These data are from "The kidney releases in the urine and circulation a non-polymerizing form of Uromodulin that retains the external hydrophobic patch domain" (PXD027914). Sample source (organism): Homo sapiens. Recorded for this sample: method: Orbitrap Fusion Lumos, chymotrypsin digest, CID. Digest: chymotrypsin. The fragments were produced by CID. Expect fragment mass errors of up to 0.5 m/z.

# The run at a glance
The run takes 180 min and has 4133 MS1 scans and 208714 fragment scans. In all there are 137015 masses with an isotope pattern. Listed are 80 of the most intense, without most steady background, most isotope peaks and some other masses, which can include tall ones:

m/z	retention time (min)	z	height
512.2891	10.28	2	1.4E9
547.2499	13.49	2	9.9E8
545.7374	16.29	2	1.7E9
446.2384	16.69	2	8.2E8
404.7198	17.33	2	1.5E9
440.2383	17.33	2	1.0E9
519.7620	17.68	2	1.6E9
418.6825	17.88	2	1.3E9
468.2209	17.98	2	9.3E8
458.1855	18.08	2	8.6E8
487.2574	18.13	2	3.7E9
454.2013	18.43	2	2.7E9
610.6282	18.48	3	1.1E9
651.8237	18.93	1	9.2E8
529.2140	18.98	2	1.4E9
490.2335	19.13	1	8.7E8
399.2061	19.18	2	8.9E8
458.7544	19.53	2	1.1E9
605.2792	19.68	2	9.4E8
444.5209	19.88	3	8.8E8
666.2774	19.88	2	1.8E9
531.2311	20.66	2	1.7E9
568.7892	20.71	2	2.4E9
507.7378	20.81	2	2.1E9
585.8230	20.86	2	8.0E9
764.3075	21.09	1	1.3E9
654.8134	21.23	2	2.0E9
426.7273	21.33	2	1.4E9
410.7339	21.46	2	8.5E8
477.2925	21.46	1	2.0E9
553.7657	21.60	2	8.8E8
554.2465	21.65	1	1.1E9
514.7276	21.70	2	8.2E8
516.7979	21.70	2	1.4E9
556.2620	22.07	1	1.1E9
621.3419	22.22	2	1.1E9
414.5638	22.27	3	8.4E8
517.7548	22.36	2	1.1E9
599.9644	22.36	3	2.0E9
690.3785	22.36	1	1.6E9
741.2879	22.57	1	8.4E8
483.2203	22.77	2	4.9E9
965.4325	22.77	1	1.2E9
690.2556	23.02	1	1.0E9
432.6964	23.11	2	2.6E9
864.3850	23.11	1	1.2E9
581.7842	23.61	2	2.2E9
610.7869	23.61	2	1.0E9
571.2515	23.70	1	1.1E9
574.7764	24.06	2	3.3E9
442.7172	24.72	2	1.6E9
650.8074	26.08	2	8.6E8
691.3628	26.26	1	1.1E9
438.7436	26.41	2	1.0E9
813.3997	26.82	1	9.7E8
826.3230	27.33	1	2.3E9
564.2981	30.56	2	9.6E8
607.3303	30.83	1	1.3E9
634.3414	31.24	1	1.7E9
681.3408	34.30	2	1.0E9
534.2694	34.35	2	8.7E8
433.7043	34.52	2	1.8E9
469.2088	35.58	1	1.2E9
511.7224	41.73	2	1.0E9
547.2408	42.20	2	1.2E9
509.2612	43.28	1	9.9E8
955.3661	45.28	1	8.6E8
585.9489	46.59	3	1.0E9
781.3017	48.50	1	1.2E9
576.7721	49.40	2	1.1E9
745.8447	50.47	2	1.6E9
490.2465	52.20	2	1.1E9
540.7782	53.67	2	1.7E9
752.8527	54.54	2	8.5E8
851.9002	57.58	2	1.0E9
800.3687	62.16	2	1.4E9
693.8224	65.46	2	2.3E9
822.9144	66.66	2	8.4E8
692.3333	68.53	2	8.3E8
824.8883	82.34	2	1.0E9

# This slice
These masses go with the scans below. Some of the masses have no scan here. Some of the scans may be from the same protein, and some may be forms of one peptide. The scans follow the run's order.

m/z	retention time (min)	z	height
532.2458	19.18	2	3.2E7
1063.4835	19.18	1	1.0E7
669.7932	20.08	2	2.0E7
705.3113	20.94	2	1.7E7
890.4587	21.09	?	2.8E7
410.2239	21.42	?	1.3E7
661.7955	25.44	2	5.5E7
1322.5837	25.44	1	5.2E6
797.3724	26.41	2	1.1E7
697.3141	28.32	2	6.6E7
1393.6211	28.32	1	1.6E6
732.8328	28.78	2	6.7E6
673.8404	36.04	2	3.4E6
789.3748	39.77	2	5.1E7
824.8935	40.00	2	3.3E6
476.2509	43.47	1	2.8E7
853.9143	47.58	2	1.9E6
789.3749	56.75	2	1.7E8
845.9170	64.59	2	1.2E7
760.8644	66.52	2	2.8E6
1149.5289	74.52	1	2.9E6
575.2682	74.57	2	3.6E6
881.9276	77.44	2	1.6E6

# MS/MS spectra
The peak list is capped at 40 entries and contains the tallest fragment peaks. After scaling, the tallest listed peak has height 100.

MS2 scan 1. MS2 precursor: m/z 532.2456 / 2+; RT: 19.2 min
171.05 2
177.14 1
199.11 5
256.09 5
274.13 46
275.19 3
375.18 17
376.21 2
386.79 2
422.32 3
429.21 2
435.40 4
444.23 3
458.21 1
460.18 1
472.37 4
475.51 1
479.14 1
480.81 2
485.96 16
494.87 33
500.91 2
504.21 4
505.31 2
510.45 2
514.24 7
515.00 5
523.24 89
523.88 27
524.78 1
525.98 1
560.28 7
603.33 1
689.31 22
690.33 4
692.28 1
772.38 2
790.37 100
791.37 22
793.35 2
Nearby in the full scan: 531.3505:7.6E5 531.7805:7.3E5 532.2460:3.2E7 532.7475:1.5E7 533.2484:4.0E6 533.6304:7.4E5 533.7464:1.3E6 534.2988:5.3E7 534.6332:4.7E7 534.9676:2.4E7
Best match: RNTGMETPTG (high)
From: Monocyte differentiation antigen CD14 (CD14, P08571)
What each peak is:
790.37 b7
523.24 parent-H2O²⁺
274.13 y3
494.87 b9²⁺
689.31 b6
791.37 b7 M+1
375.18 y4
485.96 b9-H2O²⁺
560.28 b5
256.09 y3-H2O
504.21 y5
690.33 b6 M+1
444.23 b8²⁺
376.21 y4 M+1
177.14 y2

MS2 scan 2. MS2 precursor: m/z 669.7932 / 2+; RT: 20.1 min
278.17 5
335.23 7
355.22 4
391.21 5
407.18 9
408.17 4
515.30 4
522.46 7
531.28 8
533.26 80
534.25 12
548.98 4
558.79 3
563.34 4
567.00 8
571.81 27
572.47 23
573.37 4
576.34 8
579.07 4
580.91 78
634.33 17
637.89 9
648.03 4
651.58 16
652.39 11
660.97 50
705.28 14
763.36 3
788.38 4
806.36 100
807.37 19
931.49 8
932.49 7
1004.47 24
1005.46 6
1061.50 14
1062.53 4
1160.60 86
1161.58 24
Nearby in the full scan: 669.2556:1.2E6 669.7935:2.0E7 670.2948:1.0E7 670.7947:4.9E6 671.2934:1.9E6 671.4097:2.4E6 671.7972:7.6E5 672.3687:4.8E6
Best match: RNTGM(ox)ETPTGVC(cam) (high)
From: Monocyte differentiation antigen CD14 (CD14, P08571)
What each peak is:
806.36 b7
1160.60 b11
533.26 y5
580.91 b11²⁺
660.97 parent-H2O²⁺
1004.47 b9
1161.58 b11 M+1
807.37 b7 M+1
634.33 y6
1061.50 b10
705.28 b6
534.25 y5 M+1
576.34 b5
531.28 b10²⁺
335.23 y3
1005.46 b9 M+1
278.17 y2
515.30 y5-H2O
788.38 b7-H2O
1062.53 b10 M+1
355.22 b3-NH3
763.36 y7

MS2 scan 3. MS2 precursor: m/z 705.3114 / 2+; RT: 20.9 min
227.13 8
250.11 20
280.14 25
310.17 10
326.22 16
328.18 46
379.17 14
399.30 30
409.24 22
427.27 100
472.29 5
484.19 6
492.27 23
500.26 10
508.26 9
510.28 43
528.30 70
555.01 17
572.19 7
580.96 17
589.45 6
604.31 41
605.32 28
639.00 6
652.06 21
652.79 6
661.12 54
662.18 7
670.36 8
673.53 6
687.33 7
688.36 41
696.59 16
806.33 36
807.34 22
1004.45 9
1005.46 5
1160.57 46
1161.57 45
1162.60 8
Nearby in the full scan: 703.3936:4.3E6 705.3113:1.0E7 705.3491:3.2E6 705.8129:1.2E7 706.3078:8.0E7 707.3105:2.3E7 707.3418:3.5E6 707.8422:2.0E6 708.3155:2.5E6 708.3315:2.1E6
Compared with scan 2, this peptide measures about 71.04 Da heavier. Shared peaks include that scan's b7, b9, b11 and b11²⁺. Moved by the same mass: that scan's y5 to 604.31 (y6 here).
Best match: RNTGM(ox)ETPTGVC(cam)A (fairly high)
From: Monocyte differentiation antigen CD14 (CD14, P08571)
What each peak is:
661.12 b12²⁺
1160.57 b11
604.31 y6
806.33 b7
807.34 b7 M+1
250.11 y2
580.96 b11²⁺
696.59 parent-H2O²⁺
1004.45 b9
1005.46 b9 M+1

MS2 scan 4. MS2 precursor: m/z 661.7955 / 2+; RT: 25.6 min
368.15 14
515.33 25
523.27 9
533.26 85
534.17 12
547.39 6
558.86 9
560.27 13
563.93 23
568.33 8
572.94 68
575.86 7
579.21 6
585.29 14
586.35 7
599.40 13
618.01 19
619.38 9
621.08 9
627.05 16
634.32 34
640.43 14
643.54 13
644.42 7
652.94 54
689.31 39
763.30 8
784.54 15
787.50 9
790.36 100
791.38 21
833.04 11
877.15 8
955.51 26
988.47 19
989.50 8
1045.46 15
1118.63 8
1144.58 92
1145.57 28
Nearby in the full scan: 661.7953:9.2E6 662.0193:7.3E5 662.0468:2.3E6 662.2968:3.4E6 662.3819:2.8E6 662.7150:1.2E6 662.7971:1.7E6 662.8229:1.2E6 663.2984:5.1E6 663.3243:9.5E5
Relative to scan 2, the neutral mass is about 16.00 Da lighter. Shared peaks include that scan's y5, y6 and y7. Moved by the same mass: that scan's b5 to 560.27, b6 to 689.31, b7 to 790.36, b9 to 988.47, b10 to 1045.46.
Best match: RNTGMETPTGVC(cam) (high)
From: Monocyte differentiation antigen CD14 (CD14, P08571)
What each peak is:
790.36 b7
1144.58 b11
533.26 y5
572.94 b11²⁺
652.94 parent-H2O²⁺
689.31 b6
634.32 y6
1145.57 b11 M+1
515.33 y5-H2O
791.38 b7 M+1
988.47 b9
1045.46 b10
560.27 b5
534.17 y5 M+1
523.27 b10²⁺
763.30 y7
989.50 b9 M+1

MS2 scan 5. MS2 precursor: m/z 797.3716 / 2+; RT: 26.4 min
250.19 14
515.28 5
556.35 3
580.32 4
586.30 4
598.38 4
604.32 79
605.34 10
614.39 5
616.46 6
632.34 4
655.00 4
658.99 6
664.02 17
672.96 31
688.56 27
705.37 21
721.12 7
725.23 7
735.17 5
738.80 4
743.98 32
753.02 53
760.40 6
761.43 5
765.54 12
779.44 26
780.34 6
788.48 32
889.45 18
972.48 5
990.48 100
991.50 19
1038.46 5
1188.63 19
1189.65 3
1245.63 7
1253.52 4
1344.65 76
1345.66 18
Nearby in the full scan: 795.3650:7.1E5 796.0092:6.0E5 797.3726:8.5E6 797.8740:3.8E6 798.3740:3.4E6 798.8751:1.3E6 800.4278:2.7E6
Against scan 3, this peptide measures about 184.12 Da heavier. Recurring here: scan 3's y2 and y6. Moved by the same mass, divided by the ion's charge: that scan's b7 to 990.48 (b9 here), b9 to 1188.63 (b11 here), b11 to 1344.65 (b13 here), b11²⁺ to 672.96 (b13²⁺ here).
Best match: ALRNTGM(ox)ETPTGVC(cam)A (high)
From: Monocyte differentiation antigen CD14 (CD14, P08571)
What each peak is:
990.48 b9
604.32 y6
1344.65 b13
753.02 b14²⁺ or y14-H2O²⁺
788.48 parent-H2O²⁺
743.98 b14-H2O²⁺
672.96 b13²⁺
705.37 y7
991.50 b9 M+1
1188.63 b11
1345.66 b13 M+1
889.45 b8
664.02 b13-H2O²⁺
250.19 y2
605.34 y6 M+1
1245.63 b12
760.40 b7
1038.46 y10
972.48 b9-H2O
1253.52 y12
586.30 y6-H2O
556.35 b5
1189.65 b11 M+1

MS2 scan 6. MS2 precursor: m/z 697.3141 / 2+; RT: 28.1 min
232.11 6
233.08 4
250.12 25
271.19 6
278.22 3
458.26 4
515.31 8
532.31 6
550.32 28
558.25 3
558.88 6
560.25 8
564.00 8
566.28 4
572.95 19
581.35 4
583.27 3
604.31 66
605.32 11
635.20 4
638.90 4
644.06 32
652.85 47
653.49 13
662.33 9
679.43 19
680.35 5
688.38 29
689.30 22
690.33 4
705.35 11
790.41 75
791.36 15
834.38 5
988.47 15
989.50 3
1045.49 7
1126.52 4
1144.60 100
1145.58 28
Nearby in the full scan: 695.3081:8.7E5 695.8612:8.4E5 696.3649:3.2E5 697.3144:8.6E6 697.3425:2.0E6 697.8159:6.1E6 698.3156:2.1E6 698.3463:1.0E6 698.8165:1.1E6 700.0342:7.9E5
Relative to scan 3, the neutral mass is about 15.99 Da lighter. Recurring here: that scan's y2 and y6. Moved by the same mass, divided by the ion's charge: scan 3's b7 to 790.41, b9 to 988.47, b11 to 1144.60, b11²⁺ to 572.95, b12²⁺ to 652.85.
Best match: RNTGMETPTGVC(cam)A (high)
From: Monocyte differentiation antigen CD14 (CD14, P08571)
What each peak is:
1144.60 b11
790.41 b7
604.31 y6
652.85 b12²⁺
688.38 parent-H2O²⁺
1145.58 b11 M+1
250.12 y2
572.95 b11²⁺
988.47 b9
791.36 b7 M+1
605.32 y6 M+1
705.35 y7
560.25 b5
1045.49 b10
232.11 y2-H2O
271.19 b2
532.31 a5
834.38 y8
1126.52 b11-H2O
989.50 b9 M+1

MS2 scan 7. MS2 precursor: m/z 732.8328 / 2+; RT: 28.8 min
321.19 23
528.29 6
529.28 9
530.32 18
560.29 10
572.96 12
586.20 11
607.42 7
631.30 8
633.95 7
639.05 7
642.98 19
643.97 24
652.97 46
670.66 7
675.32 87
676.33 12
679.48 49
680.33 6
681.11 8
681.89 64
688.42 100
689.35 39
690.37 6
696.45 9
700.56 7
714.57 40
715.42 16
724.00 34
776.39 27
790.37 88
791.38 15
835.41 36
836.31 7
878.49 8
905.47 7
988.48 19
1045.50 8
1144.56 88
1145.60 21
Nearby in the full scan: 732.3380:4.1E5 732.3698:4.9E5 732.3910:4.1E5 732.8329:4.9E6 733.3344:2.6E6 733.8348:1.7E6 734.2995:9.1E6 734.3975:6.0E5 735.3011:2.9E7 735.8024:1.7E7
Against scan 6, this peptide measures about 71.04 Da heavier. Recurring here: that scan's b5, b7, b9, b10, b11, b11²⁺ and b12²⁺. Shifted by that mass: that scan's y2 to 321.19 (y3 here), y6 to 675.32 (y7 here), y7 to 776.39 (y8 here), y8 to 905.47 (y9 here).
Best match: RNTGMETPTGVC(cam)AA (high)
From: Monocyte differentiation antigen CD14 (CD14, P08571)
What each peak is:
688.42 b13²⁺
790.37 b7
1144.56 b11
675.32 y7
652.97 b12²⁺
724.00 parent-H2O²⁺
776.39 y8
321.19 y3
1145.60 b11 M+1
988.48 b9
791.38 b7 M+1
676.33 y7 M+1
572.96 b11²⁺
560.29 b5
1045.50 b10
905.47 y9

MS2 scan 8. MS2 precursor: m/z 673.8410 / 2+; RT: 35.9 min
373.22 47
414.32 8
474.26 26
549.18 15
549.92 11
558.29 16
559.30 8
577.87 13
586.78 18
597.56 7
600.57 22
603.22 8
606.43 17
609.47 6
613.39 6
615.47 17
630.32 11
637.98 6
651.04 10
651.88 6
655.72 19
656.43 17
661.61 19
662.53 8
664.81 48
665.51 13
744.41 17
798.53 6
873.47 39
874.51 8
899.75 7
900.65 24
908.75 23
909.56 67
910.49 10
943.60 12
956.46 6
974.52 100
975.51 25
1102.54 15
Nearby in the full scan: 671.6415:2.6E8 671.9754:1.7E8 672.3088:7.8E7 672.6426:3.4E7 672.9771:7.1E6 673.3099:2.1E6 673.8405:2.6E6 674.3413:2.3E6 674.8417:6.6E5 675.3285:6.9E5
Best match: ALRNTGMETPTGV (high)
From: Monocyte differentiation antigen CD14 (CD14, P08571)
What each peak is:
974.52 b9
664.81 parent-H2O²⁺
373.22 y4
873.47 b8
474.26 y5
975.51 b9 M+1
586.78 b11²⁺
615.47 b12²⁺
744.41 b7
603.22 y6
613.39 b6
956.46 b9-H2O

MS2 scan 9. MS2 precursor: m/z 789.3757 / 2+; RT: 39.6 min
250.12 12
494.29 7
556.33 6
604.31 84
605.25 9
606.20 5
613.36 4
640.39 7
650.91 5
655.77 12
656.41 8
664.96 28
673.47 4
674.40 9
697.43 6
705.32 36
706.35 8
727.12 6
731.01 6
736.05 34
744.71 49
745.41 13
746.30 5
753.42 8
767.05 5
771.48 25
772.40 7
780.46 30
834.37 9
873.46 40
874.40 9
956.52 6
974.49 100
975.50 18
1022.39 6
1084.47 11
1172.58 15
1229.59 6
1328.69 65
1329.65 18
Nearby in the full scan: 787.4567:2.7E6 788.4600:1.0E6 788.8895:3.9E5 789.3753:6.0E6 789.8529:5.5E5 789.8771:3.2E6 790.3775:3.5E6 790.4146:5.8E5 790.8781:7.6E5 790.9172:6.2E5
Relative to scan 5, the neutral mass is about 15.99 Da lighter. Recurring here: that scan's b5, y2, y6 and y7. Moved by the same mass: that scan's b8 to 873.46, b9 to 974.49, b11 to 1172.58, b12 to 1229.59, b13 to 1328.69.
Best match: ALRNTGMETPTGVC(cam)A (high)
From: Monocyte differentiation antigen CD14 (CD14, P08571)
What each peak is:
974.49 b9
604.31 y6
1328.69 b13
873.46 b8
705.32 y7
736.05 b14-H2O²⁺
780.46 parent-H2O²⁺
664.96 b13²⁺
975.50 b9 M+1
1329.65 b13 M+1
1172.58 b11
250.12 y2
605.25 y6 M+1
874.40 b8 M+1
834.37 y8
706.35 y7 M+1
1229.59 b12
956.52 b9-H2O
697.43 y13²⁺
556.33 b5
1022.39 y10
613.36 b6

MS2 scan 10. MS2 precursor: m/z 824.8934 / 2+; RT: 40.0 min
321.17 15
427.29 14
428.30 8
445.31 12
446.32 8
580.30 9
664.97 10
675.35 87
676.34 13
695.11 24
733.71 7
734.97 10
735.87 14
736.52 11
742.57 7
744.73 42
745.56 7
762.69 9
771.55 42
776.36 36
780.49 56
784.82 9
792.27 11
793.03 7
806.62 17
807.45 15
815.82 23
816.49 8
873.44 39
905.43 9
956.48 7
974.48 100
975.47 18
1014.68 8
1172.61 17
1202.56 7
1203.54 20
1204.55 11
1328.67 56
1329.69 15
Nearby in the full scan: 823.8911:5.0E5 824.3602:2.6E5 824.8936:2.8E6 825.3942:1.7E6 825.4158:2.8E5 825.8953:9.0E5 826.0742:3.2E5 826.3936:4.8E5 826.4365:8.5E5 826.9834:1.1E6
Relative to scan 9, the neutral mass is about 71.04 Da heavier. The peaks in common include that scan's b8, b9, b11, b13 and b13²⁺. Shifted by that mass: that scan's y2 to 321.17 (y3 here), y6 to 675.35 (y7 here), y7 to 776.36 (y8 here), y8 to 905.43 (y9 here).
Best match: ALRNTGMETPTGVC(cam)AA (fairly high)
From: Monocyte differentiation antigen CD14 (CD14, P08571)
What each peak is:
974.48 b9
675.35 y7
780.49 b15²⁺ or y15-H2O²⁺
1328.67 b13
771.55 b15-H2O²⁺
744.73 b14²⁺
873.44 b8
776.36 y8
815.82 parent-H2O²⁺
975.47 b9 M+1
1172.61 b11
1329.69 b13 M+1
321.17 y3
427.29 a4
676.34 y7 M+1
664.97 b13²⁺
905.43 y9
956.48 b9-H2O

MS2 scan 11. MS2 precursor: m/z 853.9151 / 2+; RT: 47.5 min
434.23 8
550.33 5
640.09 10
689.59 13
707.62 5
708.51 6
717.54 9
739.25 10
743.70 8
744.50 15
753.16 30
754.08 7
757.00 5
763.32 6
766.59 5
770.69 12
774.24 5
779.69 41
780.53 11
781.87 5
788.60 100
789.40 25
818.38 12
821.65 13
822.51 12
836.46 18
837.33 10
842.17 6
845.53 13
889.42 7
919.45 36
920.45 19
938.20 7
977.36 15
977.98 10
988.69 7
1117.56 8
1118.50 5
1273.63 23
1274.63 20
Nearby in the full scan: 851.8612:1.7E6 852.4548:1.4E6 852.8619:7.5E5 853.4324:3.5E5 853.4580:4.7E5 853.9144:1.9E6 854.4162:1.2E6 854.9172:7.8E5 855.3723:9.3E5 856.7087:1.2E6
Best match: LRNTGM(ox)ETPTGVC(cam)AAL (fairly high)
From: Monocyte differentiation antigen CD14 (CD14, P08571)
What each peak is:
788.60 y8 or b15²⁺
919.45 b8
753.16 b14²⁺
1273.63 b12
1274.63 b12 M+1
920.45 b8 M+1
818.38 b7
717.54 b13²⁺
1117.56 b10
434.23 y4
889.42 y9
1118.50 b10 M+1

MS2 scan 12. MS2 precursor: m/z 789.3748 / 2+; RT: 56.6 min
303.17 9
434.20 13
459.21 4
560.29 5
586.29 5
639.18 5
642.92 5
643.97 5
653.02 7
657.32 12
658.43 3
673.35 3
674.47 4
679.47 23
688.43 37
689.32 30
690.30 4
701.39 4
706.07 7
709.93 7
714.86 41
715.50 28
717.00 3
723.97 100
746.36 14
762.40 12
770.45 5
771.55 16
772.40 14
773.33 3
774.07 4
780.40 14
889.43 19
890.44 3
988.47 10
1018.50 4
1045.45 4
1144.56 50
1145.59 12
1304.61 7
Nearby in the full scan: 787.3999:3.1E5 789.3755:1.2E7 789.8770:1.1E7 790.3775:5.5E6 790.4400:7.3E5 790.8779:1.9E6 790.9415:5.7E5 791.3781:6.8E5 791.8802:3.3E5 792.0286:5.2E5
Relative to scan 7, the neutral mass is about 113.08 Da heavier. The peaks in common include that scan's b5, b9, b10, b11 and b13²⁺. Shifted by that mass: that scan's y3 to 434.20 (y4 here), y8 to 889.43 (y9 here), y9 to 1018.50 (y10 here).
Best match: RNTGMETPTGVC(cam)AAL (high)
From: Monocyte differentiation antigen CD14 (CD14, P08571)
What each peak is:
723.97 b14²⁺
1144.56 b11
714.86 b14-H2O²⁺
688.43 b13²⁺
679.47 b13-H2O²⁺
889.43 y9
780.40 parent-H2O²⁺
434.20 y4
1145.59 b11 M+1
762.40 a7
988.47 b9
1304.61 b12
560.29 b5
770.45 y8-H2O
1045.45 b10
1018.50 y10
673.35 y7-H2O
890.44 y9 M+1

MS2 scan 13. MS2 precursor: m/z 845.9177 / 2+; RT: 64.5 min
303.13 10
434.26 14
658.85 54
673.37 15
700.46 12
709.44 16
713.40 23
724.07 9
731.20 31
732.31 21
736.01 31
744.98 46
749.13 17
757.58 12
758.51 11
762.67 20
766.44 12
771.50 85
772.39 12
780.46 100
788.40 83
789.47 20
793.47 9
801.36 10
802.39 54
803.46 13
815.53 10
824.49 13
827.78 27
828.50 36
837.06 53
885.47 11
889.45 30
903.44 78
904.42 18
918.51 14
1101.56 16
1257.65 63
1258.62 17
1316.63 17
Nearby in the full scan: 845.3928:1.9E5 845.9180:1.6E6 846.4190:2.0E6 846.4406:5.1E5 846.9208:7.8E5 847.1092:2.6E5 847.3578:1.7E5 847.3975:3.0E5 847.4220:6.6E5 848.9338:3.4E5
Relative to scan 11, the neutral mass is about 15.99 Da lighter. The peaks in common include that scan's y4 and y9. Shifted by that mass, divided by the ion's charge: scan 11's b7 to 802.39, b8 to 903.44, b10 to 1101.56, b12 to 1257.65, b13²⁺ to 709.44.
Best match: LRNTGMETPTGVC(cam)AAL (high)
From: Monocyte differentiation antigen CD14 (CD14, P08571)
What each peak is:
780.46 b15²⁺ or y15-H2O²⁺
788.40 y8
903.44 b8
1257.65 b12
802.39 b7
837.06 parent-H2O²⁺
744.98 b14²⁺
889.45 y9
789.47 y8 M+1
904.42 b8 M+1
1258.62 b12 M+1
709.44 b13²⁺
1101.56 b10
673.37 b6
434.26 y4
803.46 b7 M+1
885.47 b8-H2O

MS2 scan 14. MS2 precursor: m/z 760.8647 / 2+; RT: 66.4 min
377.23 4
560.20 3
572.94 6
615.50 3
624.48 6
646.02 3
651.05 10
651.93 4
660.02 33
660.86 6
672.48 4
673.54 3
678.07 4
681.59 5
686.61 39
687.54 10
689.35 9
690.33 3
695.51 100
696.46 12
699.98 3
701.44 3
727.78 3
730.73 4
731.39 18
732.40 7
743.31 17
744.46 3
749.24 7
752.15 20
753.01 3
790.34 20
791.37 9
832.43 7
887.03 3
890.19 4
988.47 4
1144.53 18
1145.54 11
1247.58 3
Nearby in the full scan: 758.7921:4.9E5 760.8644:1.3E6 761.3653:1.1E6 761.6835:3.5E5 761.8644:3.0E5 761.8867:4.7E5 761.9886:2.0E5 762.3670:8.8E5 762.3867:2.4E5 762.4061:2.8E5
Against scan 12, the neutral mass is about 57.02 Da lighter. The peaks in common include that scan's b5, b9 and b11. Shifted by that mass, divided by the ion's charge: that scan's b12 to 1247.58, b13²⁺ to 660.02, b14²⁺ to 695.51, y4 to 377.23, y9 to 832.43.
Best match: RNTGMETPTGVCAAL (high)
From: Monocyte differentiation antigen CD14 (CD14, P08571)
What each peak is:
695.51 b14²⁺
660.02 b13²⁺
752.15 parent-H2O²⁺
790.34 b7
731.39 y8
1144.53 b11
1145.54 b11 M+1
689.35 b6
791.37 b7 M+1
732.40 y8 M+1
832.43 y9
377.23 y4
988.47 b9
690.33 b6 M+1
1247.58 b12
560.20 b5

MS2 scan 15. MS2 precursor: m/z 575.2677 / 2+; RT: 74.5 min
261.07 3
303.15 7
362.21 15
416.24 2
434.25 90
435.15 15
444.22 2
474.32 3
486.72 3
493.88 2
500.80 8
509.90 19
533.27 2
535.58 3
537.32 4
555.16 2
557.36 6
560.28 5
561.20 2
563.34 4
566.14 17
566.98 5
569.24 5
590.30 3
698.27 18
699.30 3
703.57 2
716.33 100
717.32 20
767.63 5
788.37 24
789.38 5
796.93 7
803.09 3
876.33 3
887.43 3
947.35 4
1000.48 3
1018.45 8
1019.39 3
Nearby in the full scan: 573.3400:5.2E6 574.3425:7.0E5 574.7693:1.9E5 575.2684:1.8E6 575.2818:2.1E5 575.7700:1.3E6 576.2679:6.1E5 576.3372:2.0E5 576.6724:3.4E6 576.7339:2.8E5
Against scan 12, this peptide measures about 428.21 Da lighter. The peaks in common include that scan's y4. Moved by the same mass: scan 12's b9 to 560.28 (b5 here), b11 to 716.33 (b7 here), b12 to 876.33 (b8 here), y10 to 590.30 (y6 here).
Best match: METPTGVC(cam)AAL (high)
From: Monocyte differentiation antigen CD14 (CD14, P08571)
What each peak is:
716.33 b7
434.25 y4
788.37 y8
717.32 b7 M+1
698.27 b7-H2O
566.14 parent-H2O²⁺
362.21 b3
435.15 y4 M+1
789.38 y8 M+1
560.28 b5
947.35 b9
699.30 b7-H2O M+1
590.30 y6
876.33 b8
261.07 b2
533.27 y5
561.20 b5 M+1
416.24 y4-H2O

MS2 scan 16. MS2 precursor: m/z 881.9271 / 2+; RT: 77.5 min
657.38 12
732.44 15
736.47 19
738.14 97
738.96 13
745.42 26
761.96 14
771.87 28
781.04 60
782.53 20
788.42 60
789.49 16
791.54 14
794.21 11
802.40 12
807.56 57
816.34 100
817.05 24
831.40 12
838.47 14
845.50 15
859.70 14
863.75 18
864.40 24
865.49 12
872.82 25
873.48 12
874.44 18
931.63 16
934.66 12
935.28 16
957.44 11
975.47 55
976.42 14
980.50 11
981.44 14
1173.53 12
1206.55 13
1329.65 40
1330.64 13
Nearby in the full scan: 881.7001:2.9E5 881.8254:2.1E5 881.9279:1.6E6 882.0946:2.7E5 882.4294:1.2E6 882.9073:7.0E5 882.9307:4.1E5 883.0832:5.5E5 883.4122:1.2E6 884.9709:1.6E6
Against scan 13, this peptide measures about 72.02 Da heavier. Shared peaks include that scan's y8. Shifted by that mass: scan 13's b6 to 745.42 (b7 here), b7 to 874.44 (b8 here), b8 to 975.47 (b9 here), b10 to 1173.53 (b11 here), b12 to 1329.65 (b13 here).
Best match: ALRN(deam)TGMETPTGVC(cam)AAL (fairly high)
From: Monocyte differentiation antigen CD14 (CD14, P08571)
What each peak is:
816.34 b16²⁺
781.04 b15²⁺ or y15-H2O²⁺
788.42 y8
975.47 b9
1329.65 b13
745.42 b7
872.82 parent-H2O²⁺
874.44 b8
789.49 y8 M+1
976.42 b9 M+1
1206.55 y12
1330.64 b13 M+1
1173.53 b11
957.44 b9-H2O

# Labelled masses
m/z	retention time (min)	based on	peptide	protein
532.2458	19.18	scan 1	RNTGMETPTG	CD14
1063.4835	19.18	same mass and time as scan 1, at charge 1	RNTGMETPTG	CD14
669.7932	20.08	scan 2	RNTGM(ox)ETPTGVC(cam)	CD14
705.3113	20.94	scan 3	RNTGM(ox)ETPTGVC(cam)A	CD14
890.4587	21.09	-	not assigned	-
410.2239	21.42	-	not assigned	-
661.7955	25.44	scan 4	RNTGMETPTGVC(cam)	CD14
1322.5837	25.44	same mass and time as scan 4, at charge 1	RNTGMETPTGVC(cam)	CD14
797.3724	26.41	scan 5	ALRNTGM(ox)ETPTGVC(cam)A	CD14
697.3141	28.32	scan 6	RNTGMETPTGVC(cam)A	CD14
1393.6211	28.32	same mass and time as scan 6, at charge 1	RNTGMETPTGVC(cam)A	CD14
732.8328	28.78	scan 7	RNTGMETPTGVC(cam)AA	CD14
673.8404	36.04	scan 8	ALRNTGMETPTGV	CD14
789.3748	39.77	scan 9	ALRNTGMETPTGVC(cam)A	CD14
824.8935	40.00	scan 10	ALRNTGMETPTGVC(cam)AA	CD14
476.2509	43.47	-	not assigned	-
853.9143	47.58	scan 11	LRNTGM(ox)ETPTGVC(cam)AAL	CD14
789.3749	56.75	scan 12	RNTGMETPTGVC(cam)AAL	CD14
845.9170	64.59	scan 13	LRNTGMETPTGVC(cam)AAL	CD14
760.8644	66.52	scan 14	RNTGMETPTGVCAAL	CD14
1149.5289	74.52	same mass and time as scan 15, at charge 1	METPTGVC(cam)AAL	CD14
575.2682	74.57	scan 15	METPTGVC(cam)AAL	CD14
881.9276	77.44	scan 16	ALRN(deam)TGMETPTGVC(cam)AAL	CD14

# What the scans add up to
- Scans 1, 2, 3, 4, 5, 6, 7, 8, 9, 10, 11, 12, 13, 14, 15 and 16: 11 peptides of Monocyte differentiation antigen CD14 (CD14, P08571). These scans cover residues 228-244 of its 375 residues.